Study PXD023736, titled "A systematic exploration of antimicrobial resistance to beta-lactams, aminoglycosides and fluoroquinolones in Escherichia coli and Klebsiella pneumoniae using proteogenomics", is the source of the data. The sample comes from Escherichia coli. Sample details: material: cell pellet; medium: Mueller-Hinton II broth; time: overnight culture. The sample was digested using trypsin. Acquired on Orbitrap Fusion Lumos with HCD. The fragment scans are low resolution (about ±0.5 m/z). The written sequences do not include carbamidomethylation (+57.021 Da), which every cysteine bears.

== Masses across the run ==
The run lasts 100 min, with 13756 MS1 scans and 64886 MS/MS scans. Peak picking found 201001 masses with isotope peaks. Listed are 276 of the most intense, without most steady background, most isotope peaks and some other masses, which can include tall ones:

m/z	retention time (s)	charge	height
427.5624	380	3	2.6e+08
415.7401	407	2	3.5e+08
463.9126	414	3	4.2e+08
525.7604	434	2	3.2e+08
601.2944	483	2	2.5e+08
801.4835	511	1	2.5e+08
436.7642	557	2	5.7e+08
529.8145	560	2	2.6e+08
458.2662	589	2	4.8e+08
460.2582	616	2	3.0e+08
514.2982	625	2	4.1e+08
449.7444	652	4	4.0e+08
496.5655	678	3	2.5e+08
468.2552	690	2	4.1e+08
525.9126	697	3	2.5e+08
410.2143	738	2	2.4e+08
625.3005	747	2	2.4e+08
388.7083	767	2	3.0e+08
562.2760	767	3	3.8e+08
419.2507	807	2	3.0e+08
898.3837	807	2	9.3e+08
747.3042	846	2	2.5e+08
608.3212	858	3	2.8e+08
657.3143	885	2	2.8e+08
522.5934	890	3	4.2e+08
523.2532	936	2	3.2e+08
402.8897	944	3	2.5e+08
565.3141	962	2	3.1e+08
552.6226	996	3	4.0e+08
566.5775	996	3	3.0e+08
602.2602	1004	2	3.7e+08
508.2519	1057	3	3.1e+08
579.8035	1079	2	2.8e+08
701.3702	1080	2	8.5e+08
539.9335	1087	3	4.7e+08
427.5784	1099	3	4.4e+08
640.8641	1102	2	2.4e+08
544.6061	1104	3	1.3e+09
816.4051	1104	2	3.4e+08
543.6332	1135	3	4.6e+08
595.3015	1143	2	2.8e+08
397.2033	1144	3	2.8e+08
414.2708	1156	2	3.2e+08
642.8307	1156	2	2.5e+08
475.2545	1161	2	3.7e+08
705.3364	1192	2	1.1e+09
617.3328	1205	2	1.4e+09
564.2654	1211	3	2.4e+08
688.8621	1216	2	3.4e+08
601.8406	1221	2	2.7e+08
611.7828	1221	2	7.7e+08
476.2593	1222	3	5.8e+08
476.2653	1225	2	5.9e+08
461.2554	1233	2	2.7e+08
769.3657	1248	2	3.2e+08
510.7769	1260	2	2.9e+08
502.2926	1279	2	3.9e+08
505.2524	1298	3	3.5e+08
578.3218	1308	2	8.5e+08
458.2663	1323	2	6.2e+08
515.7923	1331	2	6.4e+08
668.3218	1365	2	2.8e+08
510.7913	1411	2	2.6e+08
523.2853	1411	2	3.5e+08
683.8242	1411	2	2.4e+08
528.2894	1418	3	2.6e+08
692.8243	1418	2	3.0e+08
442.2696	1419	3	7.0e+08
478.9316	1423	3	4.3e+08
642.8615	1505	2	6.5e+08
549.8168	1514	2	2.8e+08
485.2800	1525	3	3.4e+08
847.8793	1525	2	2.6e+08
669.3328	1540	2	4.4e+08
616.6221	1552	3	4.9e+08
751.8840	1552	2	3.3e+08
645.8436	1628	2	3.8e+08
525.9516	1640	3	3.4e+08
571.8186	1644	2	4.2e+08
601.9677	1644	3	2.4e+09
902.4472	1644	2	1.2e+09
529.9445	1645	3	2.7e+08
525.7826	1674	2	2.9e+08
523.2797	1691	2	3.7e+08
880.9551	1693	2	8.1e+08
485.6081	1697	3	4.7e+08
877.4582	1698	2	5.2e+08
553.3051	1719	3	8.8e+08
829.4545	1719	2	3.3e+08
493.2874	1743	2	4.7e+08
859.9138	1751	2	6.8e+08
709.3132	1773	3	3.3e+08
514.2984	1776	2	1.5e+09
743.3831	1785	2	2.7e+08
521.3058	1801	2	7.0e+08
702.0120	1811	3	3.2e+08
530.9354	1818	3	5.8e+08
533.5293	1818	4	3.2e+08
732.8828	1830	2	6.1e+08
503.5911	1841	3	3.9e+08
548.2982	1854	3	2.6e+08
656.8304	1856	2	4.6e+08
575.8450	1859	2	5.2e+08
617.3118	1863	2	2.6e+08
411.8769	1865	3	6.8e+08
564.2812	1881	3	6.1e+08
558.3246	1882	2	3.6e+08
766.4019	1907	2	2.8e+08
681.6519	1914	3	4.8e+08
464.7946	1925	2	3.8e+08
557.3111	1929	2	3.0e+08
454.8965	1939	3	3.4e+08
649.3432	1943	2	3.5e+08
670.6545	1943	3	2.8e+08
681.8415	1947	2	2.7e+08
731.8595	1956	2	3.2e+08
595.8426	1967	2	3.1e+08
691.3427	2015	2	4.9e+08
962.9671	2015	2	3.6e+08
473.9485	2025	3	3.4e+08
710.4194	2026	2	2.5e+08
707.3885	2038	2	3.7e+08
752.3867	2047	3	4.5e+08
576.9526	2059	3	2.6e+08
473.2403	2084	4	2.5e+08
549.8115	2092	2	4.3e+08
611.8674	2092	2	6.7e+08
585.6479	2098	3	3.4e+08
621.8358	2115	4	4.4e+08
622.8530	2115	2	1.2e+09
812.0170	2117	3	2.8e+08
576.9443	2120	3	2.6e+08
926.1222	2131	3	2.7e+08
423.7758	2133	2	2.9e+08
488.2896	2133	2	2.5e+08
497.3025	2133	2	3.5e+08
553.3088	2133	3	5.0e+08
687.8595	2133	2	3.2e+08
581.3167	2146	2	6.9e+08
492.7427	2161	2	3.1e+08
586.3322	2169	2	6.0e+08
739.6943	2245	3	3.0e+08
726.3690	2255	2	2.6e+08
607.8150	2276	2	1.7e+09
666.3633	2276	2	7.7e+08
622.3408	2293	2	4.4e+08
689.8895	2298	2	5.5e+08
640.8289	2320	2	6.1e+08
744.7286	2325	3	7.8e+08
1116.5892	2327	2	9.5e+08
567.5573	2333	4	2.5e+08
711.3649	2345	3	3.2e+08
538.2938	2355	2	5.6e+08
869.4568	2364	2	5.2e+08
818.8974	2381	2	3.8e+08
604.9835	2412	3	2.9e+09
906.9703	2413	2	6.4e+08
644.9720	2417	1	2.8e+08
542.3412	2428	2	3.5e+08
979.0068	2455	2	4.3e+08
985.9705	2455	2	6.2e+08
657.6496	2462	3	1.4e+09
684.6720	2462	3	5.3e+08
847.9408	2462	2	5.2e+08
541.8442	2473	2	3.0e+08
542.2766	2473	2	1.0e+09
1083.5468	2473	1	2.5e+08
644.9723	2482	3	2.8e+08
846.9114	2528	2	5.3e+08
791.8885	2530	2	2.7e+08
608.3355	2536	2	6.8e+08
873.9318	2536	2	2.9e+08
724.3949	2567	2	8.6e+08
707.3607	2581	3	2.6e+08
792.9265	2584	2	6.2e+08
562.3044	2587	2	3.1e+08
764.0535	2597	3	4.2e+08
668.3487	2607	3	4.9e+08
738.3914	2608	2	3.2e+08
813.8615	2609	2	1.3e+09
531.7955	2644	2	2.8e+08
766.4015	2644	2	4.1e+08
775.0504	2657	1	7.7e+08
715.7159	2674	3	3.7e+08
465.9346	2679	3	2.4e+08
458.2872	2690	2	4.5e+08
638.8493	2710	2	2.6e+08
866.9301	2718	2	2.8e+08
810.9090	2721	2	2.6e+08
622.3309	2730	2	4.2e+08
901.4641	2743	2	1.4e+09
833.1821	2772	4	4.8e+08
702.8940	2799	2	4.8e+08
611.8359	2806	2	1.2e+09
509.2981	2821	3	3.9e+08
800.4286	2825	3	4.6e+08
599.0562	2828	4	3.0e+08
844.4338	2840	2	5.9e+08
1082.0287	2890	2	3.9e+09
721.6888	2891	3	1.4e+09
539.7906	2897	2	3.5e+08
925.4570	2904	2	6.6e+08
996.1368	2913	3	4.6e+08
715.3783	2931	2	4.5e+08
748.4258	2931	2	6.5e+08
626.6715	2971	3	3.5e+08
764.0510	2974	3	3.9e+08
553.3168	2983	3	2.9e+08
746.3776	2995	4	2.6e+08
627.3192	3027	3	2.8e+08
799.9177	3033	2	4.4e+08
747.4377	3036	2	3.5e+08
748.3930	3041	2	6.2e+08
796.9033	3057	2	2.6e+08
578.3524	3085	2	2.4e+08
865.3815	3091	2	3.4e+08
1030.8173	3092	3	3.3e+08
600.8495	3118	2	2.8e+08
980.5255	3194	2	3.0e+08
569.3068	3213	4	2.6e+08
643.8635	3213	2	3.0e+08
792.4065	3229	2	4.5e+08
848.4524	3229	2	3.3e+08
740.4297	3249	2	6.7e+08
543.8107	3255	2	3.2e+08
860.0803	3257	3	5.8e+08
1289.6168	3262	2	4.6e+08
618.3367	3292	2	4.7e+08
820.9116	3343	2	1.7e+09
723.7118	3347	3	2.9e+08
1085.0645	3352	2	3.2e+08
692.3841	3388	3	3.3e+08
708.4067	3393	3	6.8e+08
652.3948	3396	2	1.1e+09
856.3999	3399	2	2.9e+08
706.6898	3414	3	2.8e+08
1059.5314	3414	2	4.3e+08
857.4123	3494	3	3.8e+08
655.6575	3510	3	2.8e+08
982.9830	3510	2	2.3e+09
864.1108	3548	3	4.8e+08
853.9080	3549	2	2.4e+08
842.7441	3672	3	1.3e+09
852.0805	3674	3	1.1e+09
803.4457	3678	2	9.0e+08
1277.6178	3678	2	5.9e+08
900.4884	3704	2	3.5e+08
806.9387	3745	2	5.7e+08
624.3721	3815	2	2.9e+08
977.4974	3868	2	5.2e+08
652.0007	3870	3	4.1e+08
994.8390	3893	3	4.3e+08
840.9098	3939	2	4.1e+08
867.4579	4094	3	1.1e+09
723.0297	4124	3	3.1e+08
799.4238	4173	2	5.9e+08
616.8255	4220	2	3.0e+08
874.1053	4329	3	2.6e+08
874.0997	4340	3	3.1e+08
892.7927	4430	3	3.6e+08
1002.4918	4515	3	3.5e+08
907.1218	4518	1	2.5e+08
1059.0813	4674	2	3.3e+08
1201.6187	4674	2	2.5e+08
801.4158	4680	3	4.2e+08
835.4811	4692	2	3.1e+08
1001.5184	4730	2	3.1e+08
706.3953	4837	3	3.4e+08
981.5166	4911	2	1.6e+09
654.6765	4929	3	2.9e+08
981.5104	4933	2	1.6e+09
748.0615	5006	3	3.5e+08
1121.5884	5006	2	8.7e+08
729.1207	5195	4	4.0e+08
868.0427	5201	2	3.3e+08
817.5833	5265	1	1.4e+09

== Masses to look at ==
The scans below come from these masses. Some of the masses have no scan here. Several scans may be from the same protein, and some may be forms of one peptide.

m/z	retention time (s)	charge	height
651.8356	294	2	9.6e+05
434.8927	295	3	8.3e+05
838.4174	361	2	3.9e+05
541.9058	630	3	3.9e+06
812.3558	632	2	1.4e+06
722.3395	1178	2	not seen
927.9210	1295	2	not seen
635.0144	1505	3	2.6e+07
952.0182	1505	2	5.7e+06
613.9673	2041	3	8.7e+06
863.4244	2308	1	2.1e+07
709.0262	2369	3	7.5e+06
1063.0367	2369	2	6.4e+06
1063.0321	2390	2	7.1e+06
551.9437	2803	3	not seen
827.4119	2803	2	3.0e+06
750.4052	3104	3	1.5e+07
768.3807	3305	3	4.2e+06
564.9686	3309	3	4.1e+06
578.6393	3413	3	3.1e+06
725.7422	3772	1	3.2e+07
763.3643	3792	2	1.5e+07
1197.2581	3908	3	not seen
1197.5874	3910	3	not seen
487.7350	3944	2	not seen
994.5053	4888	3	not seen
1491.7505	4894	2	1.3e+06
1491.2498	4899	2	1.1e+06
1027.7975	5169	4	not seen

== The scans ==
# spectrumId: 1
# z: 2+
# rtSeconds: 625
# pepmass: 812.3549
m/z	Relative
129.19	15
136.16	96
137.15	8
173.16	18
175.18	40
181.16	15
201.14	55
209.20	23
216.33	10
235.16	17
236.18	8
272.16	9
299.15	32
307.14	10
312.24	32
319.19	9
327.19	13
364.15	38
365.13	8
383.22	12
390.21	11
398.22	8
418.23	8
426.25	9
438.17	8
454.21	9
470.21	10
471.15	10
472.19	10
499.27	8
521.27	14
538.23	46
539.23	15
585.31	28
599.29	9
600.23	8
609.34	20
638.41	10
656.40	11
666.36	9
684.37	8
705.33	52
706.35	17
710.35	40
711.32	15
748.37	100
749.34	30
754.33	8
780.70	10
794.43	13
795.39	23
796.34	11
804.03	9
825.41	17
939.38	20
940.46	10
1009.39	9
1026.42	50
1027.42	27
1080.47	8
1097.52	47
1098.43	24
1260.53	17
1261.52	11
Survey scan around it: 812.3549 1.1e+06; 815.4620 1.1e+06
Peak assignments:
136.16	imm(Y)
173.16	a2
175.18	y1
201.14	b2
312.24	y2
364.15	b3
365.13	b3 13C
470.21	y8^2+
499.27	a4
521.27	y4-NH3
538.23	y4
539.23	y4 13C
609.34	y5
710.35	y6
711.32	y6 13C
825.41	y7
939.38	y8
940.46	y8 13C
1026.42	y9
1027.42	y9 13C
1080.47	y10-NH3
1097.52	y10
1098.43	y10 13C
1260.53	y11
1261.52	y11 13C
Leading candidate: AEYYASNDTAPEHR
Conf.: high, 99%
From: Cytochrome c peroxidase Ccp (ccp, P37197)

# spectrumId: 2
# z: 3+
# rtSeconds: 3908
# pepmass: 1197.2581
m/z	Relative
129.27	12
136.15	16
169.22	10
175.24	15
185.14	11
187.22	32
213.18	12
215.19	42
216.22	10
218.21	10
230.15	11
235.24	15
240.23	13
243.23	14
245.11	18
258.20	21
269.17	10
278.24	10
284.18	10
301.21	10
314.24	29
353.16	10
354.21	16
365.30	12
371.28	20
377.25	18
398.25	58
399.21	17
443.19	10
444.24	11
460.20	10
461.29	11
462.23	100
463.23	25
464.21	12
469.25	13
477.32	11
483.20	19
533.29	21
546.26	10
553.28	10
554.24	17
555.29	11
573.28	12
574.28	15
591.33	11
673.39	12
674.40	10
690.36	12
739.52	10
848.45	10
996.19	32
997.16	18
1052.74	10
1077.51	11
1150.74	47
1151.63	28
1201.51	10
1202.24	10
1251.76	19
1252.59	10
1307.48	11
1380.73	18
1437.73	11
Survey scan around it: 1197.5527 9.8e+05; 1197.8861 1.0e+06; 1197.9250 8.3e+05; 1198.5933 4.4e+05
Peak assignments:
175.24	y1
230.15	a2
240.23	b2-H2O
258.20	b2
269.17	y4^2+
353.16	b3-H2O
354.21	b3-NH3
371.28	b3
483.20	b4-NH3
553.28	b5-H2O
554.24	b5-NH3
739.52	y12^2+
848.45	y7
996.19	y17^2+
1052.74	y18^2+
1077.51	y9
1150.74	y20^2+
1201.51	y21^2+
1251.76	y22^2+
Leading candidate: QELEAFIEQTTPVLPASEEERDTQPTLSFQR
Conf.: fairly high, 90%
From: ATP-dependent Clp protease ATP-binding subunit ClpA (clpA, P0ABI1)

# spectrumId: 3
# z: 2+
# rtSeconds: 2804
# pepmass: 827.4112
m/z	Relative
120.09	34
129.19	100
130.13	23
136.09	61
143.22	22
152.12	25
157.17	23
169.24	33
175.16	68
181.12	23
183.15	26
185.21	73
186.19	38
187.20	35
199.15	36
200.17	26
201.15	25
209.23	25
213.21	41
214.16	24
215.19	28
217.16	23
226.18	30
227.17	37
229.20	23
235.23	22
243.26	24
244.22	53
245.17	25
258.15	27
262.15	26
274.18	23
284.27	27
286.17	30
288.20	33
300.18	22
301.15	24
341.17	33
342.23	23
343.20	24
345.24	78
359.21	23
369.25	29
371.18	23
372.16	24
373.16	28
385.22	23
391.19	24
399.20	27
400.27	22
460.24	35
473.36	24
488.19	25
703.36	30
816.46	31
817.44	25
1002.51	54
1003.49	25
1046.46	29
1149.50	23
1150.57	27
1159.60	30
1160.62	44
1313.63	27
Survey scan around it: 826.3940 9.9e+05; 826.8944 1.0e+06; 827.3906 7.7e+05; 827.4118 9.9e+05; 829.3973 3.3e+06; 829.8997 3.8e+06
Peak assignments:
120.09	imm(F)
157.17	y1-H2O
175.16	y1
215.19	y2-NH3
226.18	b2-H2O
227.17	b2-NH3
244.22	b2
343.20	y7-H2O^2+
345.24	y3
373.16	b3-H2O
391.19	b3
460.24	y4
473.36	y9^2+
488.19	b4-NH3
703.36	y7
816.46	y8
1002.51	y10
1003.49	y10 13C
1149.50	y11
Leading candidate: KDFNFGEITAADIGR
Conf.: high, 99%
From: Cytochrome c peroxidase Ccp (ccp, P37197)

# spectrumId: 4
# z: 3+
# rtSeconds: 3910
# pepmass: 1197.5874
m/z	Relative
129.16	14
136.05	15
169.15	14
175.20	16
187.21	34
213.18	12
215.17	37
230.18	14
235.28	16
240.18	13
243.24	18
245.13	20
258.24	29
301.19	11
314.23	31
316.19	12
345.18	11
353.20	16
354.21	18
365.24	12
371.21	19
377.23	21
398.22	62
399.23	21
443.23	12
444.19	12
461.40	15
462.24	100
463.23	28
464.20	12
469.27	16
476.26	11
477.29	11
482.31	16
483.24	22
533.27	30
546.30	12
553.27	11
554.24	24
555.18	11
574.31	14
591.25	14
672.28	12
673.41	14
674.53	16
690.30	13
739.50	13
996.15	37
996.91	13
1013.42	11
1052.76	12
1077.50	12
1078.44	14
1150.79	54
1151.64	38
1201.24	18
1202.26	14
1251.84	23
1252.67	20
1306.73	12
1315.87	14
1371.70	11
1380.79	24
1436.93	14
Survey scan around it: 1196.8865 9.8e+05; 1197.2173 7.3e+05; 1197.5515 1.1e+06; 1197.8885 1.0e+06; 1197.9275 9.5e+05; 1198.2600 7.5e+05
Peak assignments:
175.20	y1
230.18	a2
240.18	b2-H2O
258.24	b2
353.20	b3-H2O
354.21	b3-NH3
371.21	b3
482.31	b4-H2O
483.24	b4-NH3
553.27	b5-H2O
554.24	b5-NH3
555.18	b5-NH3 13C
690.30	a6
739.50	y12^2+
996.15	y17^2+
1052.76	y18^2+
1077.50	y9
1150.79	y20^2+
1201.24	y21^2+
1251.84	y22^2+
1371.70	b12-NH3 or y24-H2O^2+
1380.79	y24^2+
Leading candidate: QELEAFIEQ[Deamidated]TTPVLPASEEERDTQPTLSFQR
Conf.: low, 45%
Alternative assignments: QELEAFIEQTTPVLPASEEERDTQPTLSFQR with an M+1 precursor [very low, 35%]; QELEAFIEQTTPVLPASEEERDTQPTLSFQ[Deamidated]R [very low, 10%]
From: ATP-dependent Clp protease ATP-binding subunit ClpA (clpA, P0ABI1)

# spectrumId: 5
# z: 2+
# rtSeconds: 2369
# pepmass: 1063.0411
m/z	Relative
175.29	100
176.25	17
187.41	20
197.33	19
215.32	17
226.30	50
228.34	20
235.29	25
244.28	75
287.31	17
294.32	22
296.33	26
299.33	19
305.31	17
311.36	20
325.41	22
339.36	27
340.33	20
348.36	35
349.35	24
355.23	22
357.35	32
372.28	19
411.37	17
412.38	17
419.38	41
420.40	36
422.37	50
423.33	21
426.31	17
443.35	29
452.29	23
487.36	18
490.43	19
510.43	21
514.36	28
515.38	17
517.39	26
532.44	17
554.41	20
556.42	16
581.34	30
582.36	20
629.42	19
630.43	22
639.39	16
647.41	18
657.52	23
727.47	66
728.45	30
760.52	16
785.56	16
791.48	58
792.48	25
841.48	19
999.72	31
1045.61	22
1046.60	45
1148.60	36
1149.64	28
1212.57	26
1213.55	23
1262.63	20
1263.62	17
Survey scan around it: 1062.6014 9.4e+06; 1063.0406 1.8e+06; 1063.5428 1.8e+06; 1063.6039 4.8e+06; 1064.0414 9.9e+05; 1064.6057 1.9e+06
Peak assignments:
244.28	b3
305.31	y3
339.36	b4-H2O
357.35	b4
452.29	y4
581.34	y5
728.45	b7
791.48	y7
792.48	y7 13C
1212.57	y11
1213.55	y11 13C
Leading candidate: AATLQDQAGGPPLNPIEM[Oxidation]ASK
Conf.: fairly high, 90%
From: Cytochrome c peroxidase Ccp (ccp, P37197)

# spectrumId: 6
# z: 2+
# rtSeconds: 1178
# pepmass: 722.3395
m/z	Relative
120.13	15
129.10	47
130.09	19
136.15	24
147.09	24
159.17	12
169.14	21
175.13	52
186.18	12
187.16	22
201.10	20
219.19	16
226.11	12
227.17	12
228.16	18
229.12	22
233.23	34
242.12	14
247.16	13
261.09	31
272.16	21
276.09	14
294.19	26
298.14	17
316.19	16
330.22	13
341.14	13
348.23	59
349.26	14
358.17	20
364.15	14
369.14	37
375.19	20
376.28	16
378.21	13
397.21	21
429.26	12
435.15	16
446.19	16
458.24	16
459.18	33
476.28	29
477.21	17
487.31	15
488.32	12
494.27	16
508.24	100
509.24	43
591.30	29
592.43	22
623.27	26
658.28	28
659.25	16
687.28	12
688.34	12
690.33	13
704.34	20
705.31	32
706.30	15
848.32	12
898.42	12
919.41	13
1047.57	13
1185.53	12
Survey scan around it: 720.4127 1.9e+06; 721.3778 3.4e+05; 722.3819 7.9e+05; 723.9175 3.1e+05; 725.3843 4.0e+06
Peak assignments:
129.10	y1-H2O
147.09	y1
261.09	y2
298.14	b3
358.17	y3-NH3
369.14	a4
375.19	y3
397.21	b4
508.24	b5-NH3
509.24	b5-NH3 13C
591.30	y5
690.33	y6
848.32	y8
919.41	y9
1047.57	y10
Leading candidate: [Gln->pyro-Glu]-QADVQASAVSENNK
Conf.: high, 99%
From: Cytochrome c peroxidase Ccp (ccp, P37197)

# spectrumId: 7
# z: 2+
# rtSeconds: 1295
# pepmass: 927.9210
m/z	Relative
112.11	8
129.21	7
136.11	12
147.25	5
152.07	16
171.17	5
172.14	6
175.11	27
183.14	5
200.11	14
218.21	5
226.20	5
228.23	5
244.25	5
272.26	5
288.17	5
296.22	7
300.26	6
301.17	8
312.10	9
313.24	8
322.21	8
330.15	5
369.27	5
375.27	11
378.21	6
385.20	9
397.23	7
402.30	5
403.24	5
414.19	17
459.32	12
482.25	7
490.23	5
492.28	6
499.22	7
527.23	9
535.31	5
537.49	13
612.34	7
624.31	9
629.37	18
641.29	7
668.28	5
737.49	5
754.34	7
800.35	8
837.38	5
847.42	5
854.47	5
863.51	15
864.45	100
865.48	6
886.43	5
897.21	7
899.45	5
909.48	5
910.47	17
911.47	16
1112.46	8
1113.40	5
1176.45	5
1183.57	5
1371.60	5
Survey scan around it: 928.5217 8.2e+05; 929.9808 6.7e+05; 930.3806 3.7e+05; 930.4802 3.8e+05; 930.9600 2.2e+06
Peak assignments: none
Leading candidate: unassigned

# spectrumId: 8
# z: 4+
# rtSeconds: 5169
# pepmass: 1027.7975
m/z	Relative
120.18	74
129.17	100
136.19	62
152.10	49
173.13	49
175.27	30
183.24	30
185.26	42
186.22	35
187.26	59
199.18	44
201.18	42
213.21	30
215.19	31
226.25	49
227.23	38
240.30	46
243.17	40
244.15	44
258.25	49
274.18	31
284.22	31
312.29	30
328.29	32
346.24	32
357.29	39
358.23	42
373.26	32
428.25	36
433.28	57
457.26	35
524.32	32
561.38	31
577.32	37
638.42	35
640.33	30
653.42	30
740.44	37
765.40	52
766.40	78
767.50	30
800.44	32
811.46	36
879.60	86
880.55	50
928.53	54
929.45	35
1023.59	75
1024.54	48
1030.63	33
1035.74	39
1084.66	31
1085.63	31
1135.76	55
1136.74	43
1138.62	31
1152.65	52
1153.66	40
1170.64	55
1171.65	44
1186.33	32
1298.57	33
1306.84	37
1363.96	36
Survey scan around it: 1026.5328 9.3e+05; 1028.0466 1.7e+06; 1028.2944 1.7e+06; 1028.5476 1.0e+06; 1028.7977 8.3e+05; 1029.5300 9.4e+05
Peak assignments:
120.18	imm(F)
129.17	y1-H2O
136.19	imm(Y)
226.25	b2
346.24	y3
433.28	y4
524.32	b5
561.38	y5
653.42	b6
765.40	y7
766.40	b7
767.50	b7 13C
879.60	b8
880.55	b8 13C
928.53	y8
929.45	y8 13C
1023.59	parent-H2O^4+
1135.76	y20^2+
1152.65	b11-H2O or y32^3+
1170.64	b11
1171.65	b11 13C
1298.57	b25^2+
1363.96	y25^2+
Leading candidate: KPLANELLFGSLVDGGQVTVALDKEKNELTYGFQSAQK
Conf.: fairly high, 90%
From: ATP-dependent Clp protease ATP-binding subunit ClpA (clpA, P0ABI1)

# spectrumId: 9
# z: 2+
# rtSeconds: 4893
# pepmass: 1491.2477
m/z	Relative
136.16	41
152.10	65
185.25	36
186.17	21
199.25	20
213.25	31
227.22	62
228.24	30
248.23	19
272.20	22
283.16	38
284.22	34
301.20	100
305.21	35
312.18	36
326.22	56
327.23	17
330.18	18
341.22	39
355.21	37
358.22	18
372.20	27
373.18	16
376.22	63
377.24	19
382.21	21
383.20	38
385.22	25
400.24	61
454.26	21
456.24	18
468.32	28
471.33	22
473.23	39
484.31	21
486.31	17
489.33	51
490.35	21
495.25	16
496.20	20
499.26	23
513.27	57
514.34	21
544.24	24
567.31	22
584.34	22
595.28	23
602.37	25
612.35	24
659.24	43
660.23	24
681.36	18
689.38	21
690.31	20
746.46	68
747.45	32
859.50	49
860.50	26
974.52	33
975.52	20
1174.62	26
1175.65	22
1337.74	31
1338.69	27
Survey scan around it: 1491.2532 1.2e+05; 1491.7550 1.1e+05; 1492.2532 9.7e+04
Peak assignments:
136.16	imm(Y)
185.25	a2
213.25	b2
248.23	y2
305.21	y3
341.22	b3
358.22	y4-H2O
376.22	y4
377.24	y4 13C
471.33	y5-H2O
489.33	y5
490.35	y5 13C
495.25	b5-H2O
496.20	b5-NH3
513.27	b5
514.34	b5 13C
584.34	a6 or y6-H2O
595.28	b6-NH3
602.37	y6
612.35	b6
681.36	a7
689.38	y7
746.46	y8
747.45	y8 13C
859.50	y9
860.50	y9 13C
974.52	y10
975.52	y10 13C
1174.62	y12
1175.65	y12 13C
1337.74	y13
1338.69	y13 13C
Leading candidate: IVQGDVPEVM[Oxidation]ADCTIYSLDIGSLLAGTK
Conf.: high, 99%
From: ATP-dependent Clp protease ATP-binding subunit ClpA (clpA, P0ABI1)

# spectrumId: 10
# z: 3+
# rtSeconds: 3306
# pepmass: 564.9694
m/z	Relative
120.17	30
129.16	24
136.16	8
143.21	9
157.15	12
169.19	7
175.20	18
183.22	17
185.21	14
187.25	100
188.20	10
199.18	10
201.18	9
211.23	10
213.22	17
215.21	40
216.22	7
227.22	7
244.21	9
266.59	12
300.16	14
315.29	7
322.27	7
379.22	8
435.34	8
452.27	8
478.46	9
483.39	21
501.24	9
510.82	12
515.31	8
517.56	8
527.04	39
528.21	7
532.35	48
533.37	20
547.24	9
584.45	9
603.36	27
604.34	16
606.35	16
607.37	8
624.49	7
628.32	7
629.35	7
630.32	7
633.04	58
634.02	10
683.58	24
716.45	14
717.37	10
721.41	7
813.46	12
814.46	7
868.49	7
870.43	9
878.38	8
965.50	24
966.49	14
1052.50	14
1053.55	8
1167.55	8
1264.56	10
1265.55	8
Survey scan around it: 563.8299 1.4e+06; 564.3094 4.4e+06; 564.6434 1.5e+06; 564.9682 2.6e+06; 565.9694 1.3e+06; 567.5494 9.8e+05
Peak assignments:
120.17	imm(F)
157.15	y1-H2O
175.20	y1
187.25	a2
215.21	b2
300.16	a3
483.39	y7^2+
527.04	y8^2+
584.45	y9^2+
606.35	y4
607.37	y4 13C
633.04	y10^2+
683.58	y11^2+
721.41	y5
868.49	y6
965.50	y7
966.49	y7 13C
1052.50	y8
1053.55	y8 13C
1167.55	y9
1264.56	y10
1265.55	y10 13C
Leading candidate: TLITPDSPFDKW[Trp->Kynurenin]LR
Conf.: fairly high, 90%
From: Cytochrome c peroxidase Ccp (ccp, P37197)

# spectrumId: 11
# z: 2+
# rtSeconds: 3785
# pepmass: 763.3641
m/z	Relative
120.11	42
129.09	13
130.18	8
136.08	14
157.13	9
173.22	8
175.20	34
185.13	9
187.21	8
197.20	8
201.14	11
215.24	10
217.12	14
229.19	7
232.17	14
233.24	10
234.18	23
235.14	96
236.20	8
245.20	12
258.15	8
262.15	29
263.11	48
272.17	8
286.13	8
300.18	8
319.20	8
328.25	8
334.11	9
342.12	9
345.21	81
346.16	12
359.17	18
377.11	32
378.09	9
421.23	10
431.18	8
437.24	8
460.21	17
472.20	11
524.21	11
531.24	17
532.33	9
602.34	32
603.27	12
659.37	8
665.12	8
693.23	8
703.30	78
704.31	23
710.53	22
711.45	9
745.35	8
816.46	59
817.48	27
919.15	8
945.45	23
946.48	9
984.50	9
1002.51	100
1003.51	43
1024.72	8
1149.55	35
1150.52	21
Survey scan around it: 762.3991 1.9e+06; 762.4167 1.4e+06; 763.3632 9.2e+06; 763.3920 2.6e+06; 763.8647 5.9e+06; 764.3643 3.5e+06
Relative to scan 3, this peptide measures about 128.09 Da lighter. Shared peaks include scan 3's y1, y3, y4, y7, y8, y10 and y11. Shifted by that mass: scan 3's b3 to 263.11 (b2 here).
Peak assignments:
120.11	imm(F)
157.13	y1-H2O
175.20	y1
232.17	y2
235.14	a2
245.20	b2-H2O
263.11	b2
328.25	y3-NH3
345.21	y3
359.17	b3-H2O
377.11	b3
378.09	b3 13C
460.21	y4
524.21	b4
531.24	y5
602.34	y6
603.27	y6 13C
693.23	b6-NH3
703.30	y7
704.31	y7 13C
816.46	y8
817.48	y8 13C
945.45	y9
946.48	y9 13C
984.50	y10-H2O
1002.51	y10
1003.51	y10 13C
1149.55	y11
1150.52	y11 13C
Leading candidate: DFNFGEITAADIGR
Conf.: high, 99%
From: Cytochrome c peroxidase Ccp (ccp, P37197)

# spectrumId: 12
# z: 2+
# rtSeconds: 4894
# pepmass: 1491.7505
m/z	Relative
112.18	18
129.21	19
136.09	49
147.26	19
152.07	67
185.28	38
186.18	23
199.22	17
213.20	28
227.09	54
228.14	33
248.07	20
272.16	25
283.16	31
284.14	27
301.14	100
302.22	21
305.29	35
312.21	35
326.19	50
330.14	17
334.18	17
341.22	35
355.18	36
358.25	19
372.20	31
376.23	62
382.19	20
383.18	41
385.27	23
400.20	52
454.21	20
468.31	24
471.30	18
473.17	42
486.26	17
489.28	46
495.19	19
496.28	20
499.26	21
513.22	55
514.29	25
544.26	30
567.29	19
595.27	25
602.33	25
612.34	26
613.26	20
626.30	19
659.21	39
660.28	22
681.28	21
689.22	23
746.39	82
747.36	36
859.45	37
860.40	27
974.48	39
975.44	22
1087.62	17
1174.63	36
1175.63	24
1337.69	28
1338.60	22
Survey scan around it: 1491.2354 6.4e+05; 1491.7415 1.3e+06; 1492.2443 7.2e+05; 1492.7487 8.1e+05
Peak assignments:
136.09	imm(Y)
147.26	y1
213.20	b2
248.07	y2
305.29	y3
341.22	b3
358.25	y4-H2O
376.23	y4
471.30	y5-H2O
489.28	y5
495.19	b5-H2O
496.28	b5-NH3
513.22	b5
514.29	b5 13C
595.27	b6-NH3
602.33	y6
612.34	b6
681.28	a7
746.39	y8
747.36	y8 13C
859.45	y9
860.40	y9 13C
974.48	y10
975.44	y10 13C
1087.62	y11
1174.63	y12
1175.63	y12 13C
1337.69	y13
1338.60	y13 13C
Leading candidate: IVQGDVPEVM[Oxidation]ADCTIYSLDIGSLLAGTK with an M+1 precursor
Conf.: high, 99%
From: ATP-dependent Clp protease ATP-binding subunit ClpA (clpA, P0ABI1)

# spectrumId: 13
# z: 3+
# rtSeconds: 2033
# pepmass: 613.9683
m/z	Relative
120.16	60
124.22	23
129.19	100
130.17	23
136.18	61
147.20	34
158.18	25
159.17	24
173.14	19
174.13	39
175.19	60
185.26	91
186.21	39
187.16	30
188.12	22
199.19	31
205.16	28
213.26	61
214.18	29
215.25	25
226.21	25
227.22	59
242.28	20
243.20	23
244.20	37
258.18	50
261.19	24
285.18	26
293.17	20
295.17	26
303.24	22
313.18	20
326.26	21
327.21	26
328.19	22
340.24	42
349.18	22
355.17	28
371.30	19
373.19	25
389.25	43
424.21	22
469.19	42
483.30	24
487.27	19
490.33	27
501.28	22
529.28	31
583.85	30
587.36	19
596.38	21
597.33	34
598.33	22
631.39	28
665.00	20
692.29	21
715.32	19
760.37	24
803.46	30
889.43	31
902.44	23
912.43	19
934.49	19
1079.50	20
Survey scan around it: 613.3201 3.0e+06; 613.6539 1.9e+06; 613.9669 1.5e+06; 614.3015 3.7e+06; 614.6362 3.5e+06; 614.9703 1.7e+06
Peak assignments:
136.18	imm(Y)
158.18	y1-NH3
175.19	y1
185.26	a2
213.26	b2
285.18	y2-H2O
303.24	y2
327.21	b3
596.38	b10-H2O^2+
631.39	y5
760.37	y6
889.43	y7
1079.50	y8
Leading candidate: IVNAYEAW[Trp->Kynurenin]EEAEQKR
Conf.: fairly high, 90%
From: PhoH-like protein (ybeZ, P0A9K5)

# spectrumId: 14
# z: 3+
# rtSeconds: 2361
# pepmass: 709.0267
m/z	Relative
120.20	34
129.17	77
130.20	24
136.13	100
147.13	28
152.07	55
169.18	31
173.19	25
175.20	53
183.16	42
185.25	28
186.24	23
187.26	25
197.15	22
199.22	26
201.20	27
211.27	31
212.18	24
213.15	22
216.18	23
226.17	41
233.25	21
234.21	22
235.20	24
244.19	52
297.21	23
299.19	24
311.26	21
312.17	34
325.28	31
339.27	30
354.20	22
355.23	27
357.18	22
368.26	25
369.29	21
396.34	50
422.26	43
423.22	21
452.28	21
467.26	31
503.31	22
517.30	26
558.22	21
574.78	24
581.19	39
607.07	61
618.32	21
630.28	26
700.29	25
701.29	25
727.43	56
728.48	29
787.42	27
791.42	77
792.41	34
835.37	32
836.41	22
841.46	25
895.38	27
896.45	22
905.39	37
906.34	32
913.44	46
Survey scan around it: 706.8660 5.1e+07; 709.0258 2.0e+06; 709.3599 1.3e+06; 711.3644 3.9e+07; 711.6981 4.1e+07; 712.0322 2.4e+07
Same neutral mass as scan 5, at another charge and at about the same time. Recurring here: that scan's b3, b4, y4, y5 and y7.
Peak assignments:
129.17	y1-H2O
147.13	y1
216.18	a3 or y2-H2O
234.21	y2
244.19	b3
357.18	b4
396.34	y7^2+
452.28	y4
558.22	y10^2+
581.19	y5
607.07	y11^2+
791.42	y7
792.41	y7 13C
905.39	y8
913.44	b10
Leading candidate: AATLQDQAGGPPLNPIEM[Oxidation]ASK
Conf.: high, 99%
From: Cytochrome c peroxidase Ccp (ccp, P37197)

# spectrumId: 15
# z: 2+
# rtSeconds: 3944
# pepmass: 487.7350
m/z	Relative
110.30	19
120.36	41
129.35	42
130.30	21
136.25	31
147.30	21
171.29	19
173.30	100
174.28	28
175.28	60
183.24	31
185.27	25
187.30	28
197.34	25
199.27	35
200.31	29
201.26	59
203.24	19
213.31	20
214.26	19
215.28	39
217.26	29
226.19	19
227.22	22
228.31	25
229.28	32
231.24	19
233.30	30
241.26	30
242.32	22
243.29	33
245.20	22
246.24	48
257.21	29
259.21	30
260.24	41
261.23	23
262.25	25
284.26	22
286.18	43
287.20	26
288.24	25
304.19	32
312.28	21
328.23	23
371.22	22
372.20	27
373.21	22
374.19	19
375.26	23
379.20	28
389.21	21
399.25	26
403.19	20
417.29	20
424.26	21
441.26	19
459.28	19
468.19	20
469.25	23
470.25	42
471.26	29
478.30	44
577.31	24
Peak assignments:
175.28	y1
228.31	y2-H2O
246.24	y2
257.21	b2-H2O
372.20	b3
469.25	b4-H2O
Leading candidate: [Acetyl]-MTPDELAR
Conf.: low, 55%
Alternative assignments: anything else [low, 45%]
From: Uncharacterized protein YfeC (yfeC, P0AD37), if the peptide is right

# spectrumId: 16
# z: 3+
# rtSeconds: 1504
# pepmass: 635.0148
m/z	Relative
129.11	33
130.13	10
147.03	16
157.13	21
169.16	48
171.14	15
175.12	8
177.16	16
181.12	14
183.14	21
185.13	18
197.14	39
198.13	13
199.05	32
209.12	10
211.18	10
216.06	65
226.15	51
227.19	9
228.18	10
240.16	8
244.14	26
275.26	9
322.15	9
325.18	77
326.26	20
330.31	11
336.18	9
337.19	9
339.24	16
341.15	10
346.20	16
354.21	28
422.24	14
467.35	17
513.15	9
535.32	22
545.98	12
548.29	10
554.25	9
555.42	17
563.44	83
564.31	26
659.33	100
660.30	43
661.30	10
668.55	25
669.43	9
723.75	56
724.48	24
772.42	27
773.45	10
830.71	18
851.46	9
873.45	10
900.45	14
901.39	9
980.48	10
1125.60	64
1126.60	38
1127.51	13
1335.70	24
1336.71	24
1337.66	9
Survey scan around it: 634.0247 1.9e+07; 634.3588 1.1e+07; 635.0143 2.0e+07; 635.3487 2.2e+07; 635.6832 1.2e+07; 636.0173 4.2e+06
Peak assignments:
129.11	y1-H2O
147.03	y1
216.06	a2
226.15	b2-H2O
244.14	b2
275.26	y2
330.31	y6^2+
341.15	b3
346.20	y3
422.24	b4-H2O
554.25	y15^3+ or y10-H2O^2+
563.44	y10^2+
659.33	y6
660.30	y6 13C
668.55	y12^2+
772.42	y7
773.45	y7 13C
830.71	y15^2+
900.45	y8
901.39	y8 13C
1125.60	y10
1126.60	y10 13C
1335.70	y12
1336.71	y12 13C
Leading candidate: NEPVQPIPQKLPTDAQK
Conf.: high, 99%
From: Cytochrome c peroxidase Ccp (ccp, P37197)

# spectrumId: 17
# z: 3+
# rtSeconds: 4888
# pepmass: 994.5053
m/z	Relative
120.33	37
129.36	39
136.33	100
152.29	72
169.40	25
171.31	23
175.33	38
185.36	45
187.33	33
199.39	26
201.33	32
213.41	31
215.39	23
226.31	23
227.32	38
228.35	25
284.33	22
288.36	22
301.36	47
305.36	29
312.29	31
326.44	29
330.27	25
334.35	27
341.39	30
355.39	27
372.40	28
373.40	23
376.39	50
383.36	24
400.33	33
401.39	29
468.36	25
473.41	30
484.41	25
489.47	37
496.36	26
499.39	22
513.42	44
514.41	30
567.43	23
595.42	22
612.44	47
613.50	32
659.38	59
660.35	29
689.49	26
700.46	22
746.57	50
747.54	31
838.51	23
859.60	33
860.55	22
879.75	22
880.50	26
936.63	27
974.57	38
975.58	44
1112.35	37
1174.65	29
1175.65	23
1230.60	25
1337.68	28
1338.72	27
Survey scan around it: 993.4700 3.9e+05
The same neutral mass as scan 9, at another charge and at about the same time. Shared peaks include scan 9's y3, y4, y5, y7, y8, y9, y10 and y12.
Peak assignments:
136.33	imm(Y)
171.31	b3^2+
185.36	a2
213.41	b2
288.36	y3-NH3
305.36	y3
341.39	b3
355.39	b7^2+
376.39	y4
489.47	y5
496.36	b5-NH3
513.42	b5
595.42	b6-NH3
612.44	b6
689.49	y7
746.57	y8
747.54	y8 13C
838.51	b8
859.60	y9
860.55	y9 13C
974.57	y10
1174.65	y12
1175.65	y12 13C
Leading candidate: IVQGDVPEVM[Oxidation]ADCTIYSLDIGSLLAGTK
Conf.: fairly high, 90%
From: ATP-dependent Clp protease ATP-binding subunit ClpA (clpA, P0ABI1)

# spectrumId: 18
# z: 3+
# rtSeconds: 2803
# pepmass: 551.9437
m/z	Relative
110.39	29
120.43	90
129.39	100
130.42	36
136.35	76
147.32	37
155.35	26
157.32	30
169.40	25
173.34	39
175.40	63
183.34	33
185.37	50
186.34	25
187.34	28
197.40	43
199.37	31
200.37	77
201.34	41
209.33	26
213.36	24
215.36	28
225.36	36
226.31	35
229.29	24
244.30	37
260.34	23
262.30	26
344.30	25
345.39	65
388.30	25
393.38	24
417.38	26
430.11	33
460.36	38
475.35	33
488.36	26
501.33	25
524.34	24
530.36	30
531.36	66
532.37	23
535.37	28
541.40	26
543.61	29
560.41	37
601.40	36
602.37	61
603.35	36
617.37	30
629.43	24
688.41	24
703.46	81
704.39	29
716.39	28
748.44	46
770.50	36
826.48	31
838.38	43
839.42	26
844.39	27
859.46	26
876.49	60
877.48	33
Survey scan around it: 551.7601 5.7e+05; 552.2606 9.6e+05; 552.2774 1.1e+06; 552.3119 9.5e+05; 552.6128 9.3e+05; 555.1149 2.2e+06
Same neutral mass as scan 3, in a different charge state and at about the same time. The peaks in common include scan 3's b2, y1, y3, y4 and y7.
Peak assignments:
175.40	y1
244.30	b2
345.39	y3
460.36	y4
488.36	b4-NH3
531.36	y5
532.37	y5 13C
602.37	y6
703.46	y7
704.39	y7 13C
838.38	b7
839.42	b7 13C
Leading candidate: KDFNFGEITAADIGR
Conf.: high, 99%
From: Cytochrome c peroxidase Ccp (ccp, P37197)

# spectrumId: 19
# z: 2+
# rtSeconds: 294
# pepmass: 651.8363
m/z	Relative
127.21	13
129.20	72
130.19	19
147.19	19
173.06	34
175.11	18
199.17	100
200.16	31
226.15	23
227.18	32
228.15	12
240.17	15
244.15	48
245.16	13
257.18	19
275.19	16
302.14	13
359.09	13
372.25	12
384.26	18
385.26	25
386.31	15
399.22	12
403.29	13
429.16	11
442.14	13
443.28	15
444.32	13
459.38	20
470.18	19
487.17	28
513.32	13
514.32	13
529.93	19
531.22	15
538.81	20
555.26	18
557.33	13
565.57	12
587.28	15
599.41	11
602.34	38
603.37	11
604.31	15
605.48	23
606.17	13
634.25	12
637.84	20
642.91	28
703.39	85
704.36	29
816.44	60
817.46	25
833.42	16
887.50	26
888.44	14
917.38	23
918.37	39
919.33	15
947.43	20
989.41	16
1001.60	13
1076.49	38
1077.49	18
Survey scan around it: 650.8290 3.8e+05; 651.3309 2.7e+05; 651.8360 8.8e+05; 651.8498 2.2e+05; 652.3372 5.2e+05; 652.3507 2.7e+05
Peak assignments:
147.19	y1
173.06	b2
257.18	y2-H2O
275.19	y2
302.14	b3
385.26	y3-H2O
403.29	y3
470.18	b5-NH3
487.17	b5
513.32	y4-H2O
514.32	y4-NH3
531.22	y4
602.34	y5
603.37	y5 13C
642.91	parent-H2O^2+
703.39	y6
704.36	y6 13C
816.44	y7
817.46	y7 13C
887.50	y8
888.44	y8 13C
1001.60	y9
Leading candidate: GDENALTAQQKK
Conf.: high, 99%
From: Cytochrome c peroxidase Ccp (ccp, P37197)

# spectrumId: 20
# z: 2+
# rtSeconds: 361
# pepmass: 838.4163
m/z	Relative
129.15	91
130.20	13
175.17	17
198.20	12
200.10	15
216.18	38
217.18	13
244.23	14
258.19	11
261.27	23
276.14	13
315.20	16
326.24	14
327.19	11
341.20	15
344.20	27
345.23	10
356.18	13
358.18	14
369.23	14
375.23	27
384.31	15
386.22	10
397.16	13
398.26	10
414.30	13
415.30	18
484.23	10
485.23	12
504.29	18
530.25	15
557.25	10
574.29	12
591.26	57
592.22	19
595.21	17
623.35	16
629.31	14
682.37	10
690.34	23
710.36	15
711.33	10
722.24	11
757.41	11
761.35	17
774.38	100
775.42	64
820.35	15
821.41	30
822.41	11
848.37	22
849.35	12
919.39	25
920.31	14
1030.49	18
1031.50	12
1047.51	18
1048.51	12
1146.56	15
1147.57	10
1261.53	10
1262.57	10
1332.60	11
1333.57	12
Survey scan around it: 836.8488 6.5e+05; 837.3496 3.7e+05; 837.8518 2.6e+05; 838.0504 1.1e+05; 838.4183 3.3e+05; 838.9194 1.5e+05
Against scan 6, the neutral mass is about 232.15 Da heavier. Recurring here: that scan's y2, y3, y5, y6, y8, y9 and y10. Shifted by that mass: scan 6's b3 to 530.25 (b5 here), b4 to 629.31 (b6 here).
Peak assignments:
129.15	y1-H2O
198.20	b2-H2O
216.18	b2
261.27	y2
326.24	b3-H2O
344.20	b3
358.18	y3-NH3
375.23	y3
397.16	b4-H2O
415.30	b4
504.29	y4
530.25	b5
574.29	y5-NH3 or y11^2+
591.26	y5
592.22	y5 13C
629.31	b6
690.34	y6
757.41	b7
761.35	y7
848.37	y8
849.35	y8 13C
919.39	y9
920.31	y9 13C
1030.49	y10-NH3
1031.50	y10-NH3 13C
1047.51	y10
1048.51	y10 13C
1146.56	y11
1147.57	y11 13C
1261.53	y12
1262.57	y12 13C
1332.60	y13
Leading candidate: SKQADVQASAVSENNK
Conf.: high, 99%
From: Cytochrome c peroxidase Ccp (ccp, P37197)

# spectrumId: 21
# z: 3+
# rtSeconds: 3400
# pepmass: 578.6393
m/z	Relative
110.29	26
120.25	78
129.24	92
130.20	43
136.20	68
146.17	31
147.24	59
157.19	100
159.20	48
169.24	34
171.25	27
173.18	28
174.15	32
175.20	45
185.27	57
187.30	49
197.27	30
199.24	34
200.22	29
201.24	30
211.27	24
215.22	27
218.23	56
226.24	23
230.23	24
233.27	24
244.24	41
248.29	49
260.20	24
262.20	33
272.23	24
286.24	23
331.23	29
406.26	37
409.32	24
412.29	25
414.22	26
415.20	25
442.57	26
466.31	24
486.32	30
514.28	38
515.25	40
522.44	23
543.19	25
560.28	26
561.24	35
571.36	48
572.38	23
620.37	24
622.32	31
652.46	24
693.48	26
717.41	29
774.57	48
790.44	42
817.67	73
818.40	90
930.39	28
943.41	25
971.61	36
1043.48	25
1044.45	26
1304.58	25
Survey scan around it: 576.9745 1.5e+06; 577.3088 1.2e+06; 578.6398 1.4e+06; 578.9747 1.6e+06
Peak assignments:
129.24	y1-H2O
147.24	y1
159.20	a2
187.30	b2
218.23	y2
331.23	y3
515.25	b9^2+
560.28	b5
652.46	y11^2+
693.48	b12-H2O^2+
774.57	y13^2+
818.40	y14^2+ or y7
Leading candidate: VSDEERAEILAW[Trp->Kynurenin]IAK
Conf.: fairly high, 85%
Alternative assignments: anything else [very low, 15%]
From: Cytochrome c peroxidase Ccp (ccp, P37197)

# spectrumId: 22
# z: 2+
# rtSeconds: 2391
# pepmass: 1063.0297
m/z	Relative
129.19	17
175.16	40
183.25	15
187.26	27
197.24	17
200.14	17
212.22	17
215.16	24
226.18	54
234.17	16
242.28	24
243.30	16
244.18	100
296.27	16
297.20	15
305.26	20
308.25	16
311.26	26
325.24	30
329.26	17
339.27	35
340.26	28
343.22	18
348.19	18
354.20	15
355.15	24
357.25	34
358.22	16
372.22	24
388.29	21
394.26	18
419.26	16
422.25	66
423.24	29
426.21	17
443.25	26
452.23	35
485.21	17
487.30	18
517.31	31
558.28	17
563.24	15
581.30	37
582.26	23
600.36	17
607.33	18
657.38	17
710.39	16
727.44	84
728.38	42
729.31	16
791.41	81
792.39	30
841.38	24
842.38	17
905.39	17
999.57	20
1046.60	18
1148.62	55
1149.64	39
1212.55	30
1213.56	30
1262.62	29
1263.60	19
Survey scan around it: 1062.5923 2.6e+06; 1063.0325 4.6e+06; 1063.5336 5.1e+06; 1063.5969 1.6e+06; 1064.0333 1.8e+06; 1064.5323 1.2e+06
Same neutral mass as scan 14, at another charge and at about the same time. Shared peaks include scan 14's b3, b4, y2, y4, y5, y7, y8 and y10^2+.
Peak assignments:
129.19	y1-H2O
226.18	b3-H2O
234.17	y2
244.18	b3
305.26	y3
329.26	a4
339.27	b4-H2O
357.25	b4
452.23	y4
485.21	b5
558.28	y10^2+
563.24	y5-H2O
581.30	y5
600.36	b6
710.39	b7-H2O
791.41	y7
792.39	y7 13C
905.39	y8
1212.55	y11
Leading candidate: AATLQDQAGGPPLNPIEM[Oxidation]ASK
Conf.: high, 99%
From: Cytochrome c peroxidase Ccp (ccp, P37197)

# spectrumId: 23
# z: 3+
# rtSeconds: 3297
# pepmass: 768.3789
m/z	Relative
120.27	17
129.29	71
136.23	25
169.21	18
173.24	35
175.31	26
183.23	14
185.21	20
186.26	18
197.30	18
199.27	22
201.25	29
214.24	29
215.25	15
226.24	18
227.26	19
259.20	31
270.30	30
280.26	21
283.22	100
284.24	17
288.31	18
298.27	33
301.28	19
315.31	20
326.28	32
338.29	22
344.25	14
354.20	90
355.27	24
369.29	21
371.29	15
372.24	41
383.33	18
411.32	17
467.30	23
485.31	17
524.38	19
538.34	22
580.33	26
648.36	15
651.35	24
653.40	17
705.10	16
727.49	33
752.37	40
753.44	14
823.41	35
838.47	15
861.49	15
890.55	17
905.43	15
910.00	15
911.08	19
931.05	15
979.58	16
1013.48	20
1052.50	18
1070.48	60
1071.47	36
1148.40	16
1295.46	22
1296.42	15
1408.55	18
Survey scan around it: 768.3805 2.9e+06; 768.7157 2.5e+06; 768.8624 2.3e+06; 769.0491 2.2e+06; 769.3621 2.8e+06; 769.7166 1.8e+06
Peak assignments:
120.27	imm(F)
136.23	imm(Y)
175.31	y1
214.24	b2
283.22	b3-H2O
301.28	b3
338.29	y2
467.30	y3
485.31	b5
538.34	y4
648.36	y10^2+
651.35	b7-H2O
653.40	y5
705.10	y11^2+
861.49	y14^2+
905.43	y7
910.00	y15^2+ or b17-H2O^2+
1148.40	y9
1295.46	y10
1296.42	y10 13C
1408.55	y11
Leading candidate: VNSIAPSLILFNEHDDAEYR
Conf.: fairly high, 90%
Alternative assignments: VNSAIPSLILFNEHDDAEYR [very low, 5%]
From: Dihydromonapterin reductase (folM, P0AFS4)

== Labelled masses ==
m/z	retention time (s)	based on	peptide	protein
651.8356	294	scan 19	GDENALTAQQKK	ccp
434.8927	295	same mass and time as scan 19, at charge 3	GDENALTAQQKK	ccp
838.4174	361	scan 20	SKQADVQASAVSENNK	ccp
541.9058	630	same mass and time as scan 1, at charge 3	AEYYASNDTAPEHR	ccp
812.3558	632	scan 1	AEYYASNDTAPEHR	ccp
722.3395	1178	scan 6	[Gln->pyro-Glu]-QADVQASAVSENNK	ccp
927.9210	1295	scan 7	not assigned	-
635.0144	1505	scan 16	NEPVQPIPQKLPTDAQK	ccp
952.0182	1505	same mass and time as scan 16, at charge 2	NEPVQPIPQKLPTDAQK	ccp
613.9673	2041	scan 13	IVNAYEAW[Trp->Kynurenin]EEAEQKR	ybeZ
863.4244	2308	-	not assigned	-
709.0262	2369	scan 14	AATLQDQAGGPPLNPIEM[Oxidation]ASK	ccp
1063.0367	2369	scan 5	AATLQDQAGGPPLNPIEM[Oxidation]ASK	ccp
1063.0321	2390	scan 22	AATLQDQAGGPPLNPIEM[Oxidation]ASK	ccp
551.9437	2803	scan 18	KDFNFGEITAADIGR	ccp
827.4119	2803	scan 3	KDFNFGEITAADIGR	ccp
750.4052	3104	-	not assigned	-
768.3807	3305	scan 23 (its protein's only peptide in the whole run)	VNSIAPSLILFNEHDDAEYR	folM (rests on one peptide)
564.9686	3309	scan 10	TLITPDSPFDKW[Trp->Kynurenin]LR	ccp
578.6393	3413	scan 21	VSDEERAEILAW[Trp->Kynurenin]IAK	ccp
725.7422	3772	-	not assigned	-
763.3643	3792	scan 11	DFNFGEITAADIGR	ccp
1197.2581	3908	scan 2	QELEAFIEQTTPVLPASEEERDTQPTLSFQR	clpA
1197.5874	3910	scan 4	QELEAFIEQ[Deamidated]TTPVLPASEEERDTQPTLSFQR (modification uncertain)	clpA
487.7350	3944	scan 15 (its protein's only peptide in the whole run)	[Acetyl]-MTPDELAR (uncertain)	yfeC, if the peptide is right (rests on one peptide)
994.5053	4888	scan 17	IVQGDVPEVM[Oxidation]ADCTIYSLDIGSLLAGTK	clpA
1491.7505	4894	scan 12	IVQGDVPEVM[Oxidation]ADCTIYSLDIGSLLAGTK with an M+1 precursor	clpA
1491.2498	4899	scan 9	IVQGDVPEVM[Oxidation]ADCTIYSLDIGSLLAGTK	clpA
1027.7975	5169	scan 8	KPLANELLFGSLVDGGQVTVALDKEKNELTYGFQSAQK	clpA

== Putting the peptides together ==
- Scans 1, 3, 5, 6, 10, 11, 14, 16, 18, 19, 20, 21 and 22: 10 peptides of Cytochrome c peroxidase Ccp (ccp, P37197). These scans cover residues 34-49, 139-153, 156-186, 254-274, 316-341 and 372-386 of its 465 residues.
- Scans 2, 4, 8, 9, 12 and 17: 3 peptides of ATP-dependent Clp protease ATP-binding subunit ClpA (clpA, P0ABI1). These scans cover residues 56-86, 231-258 and 714-751 of its 758 residues.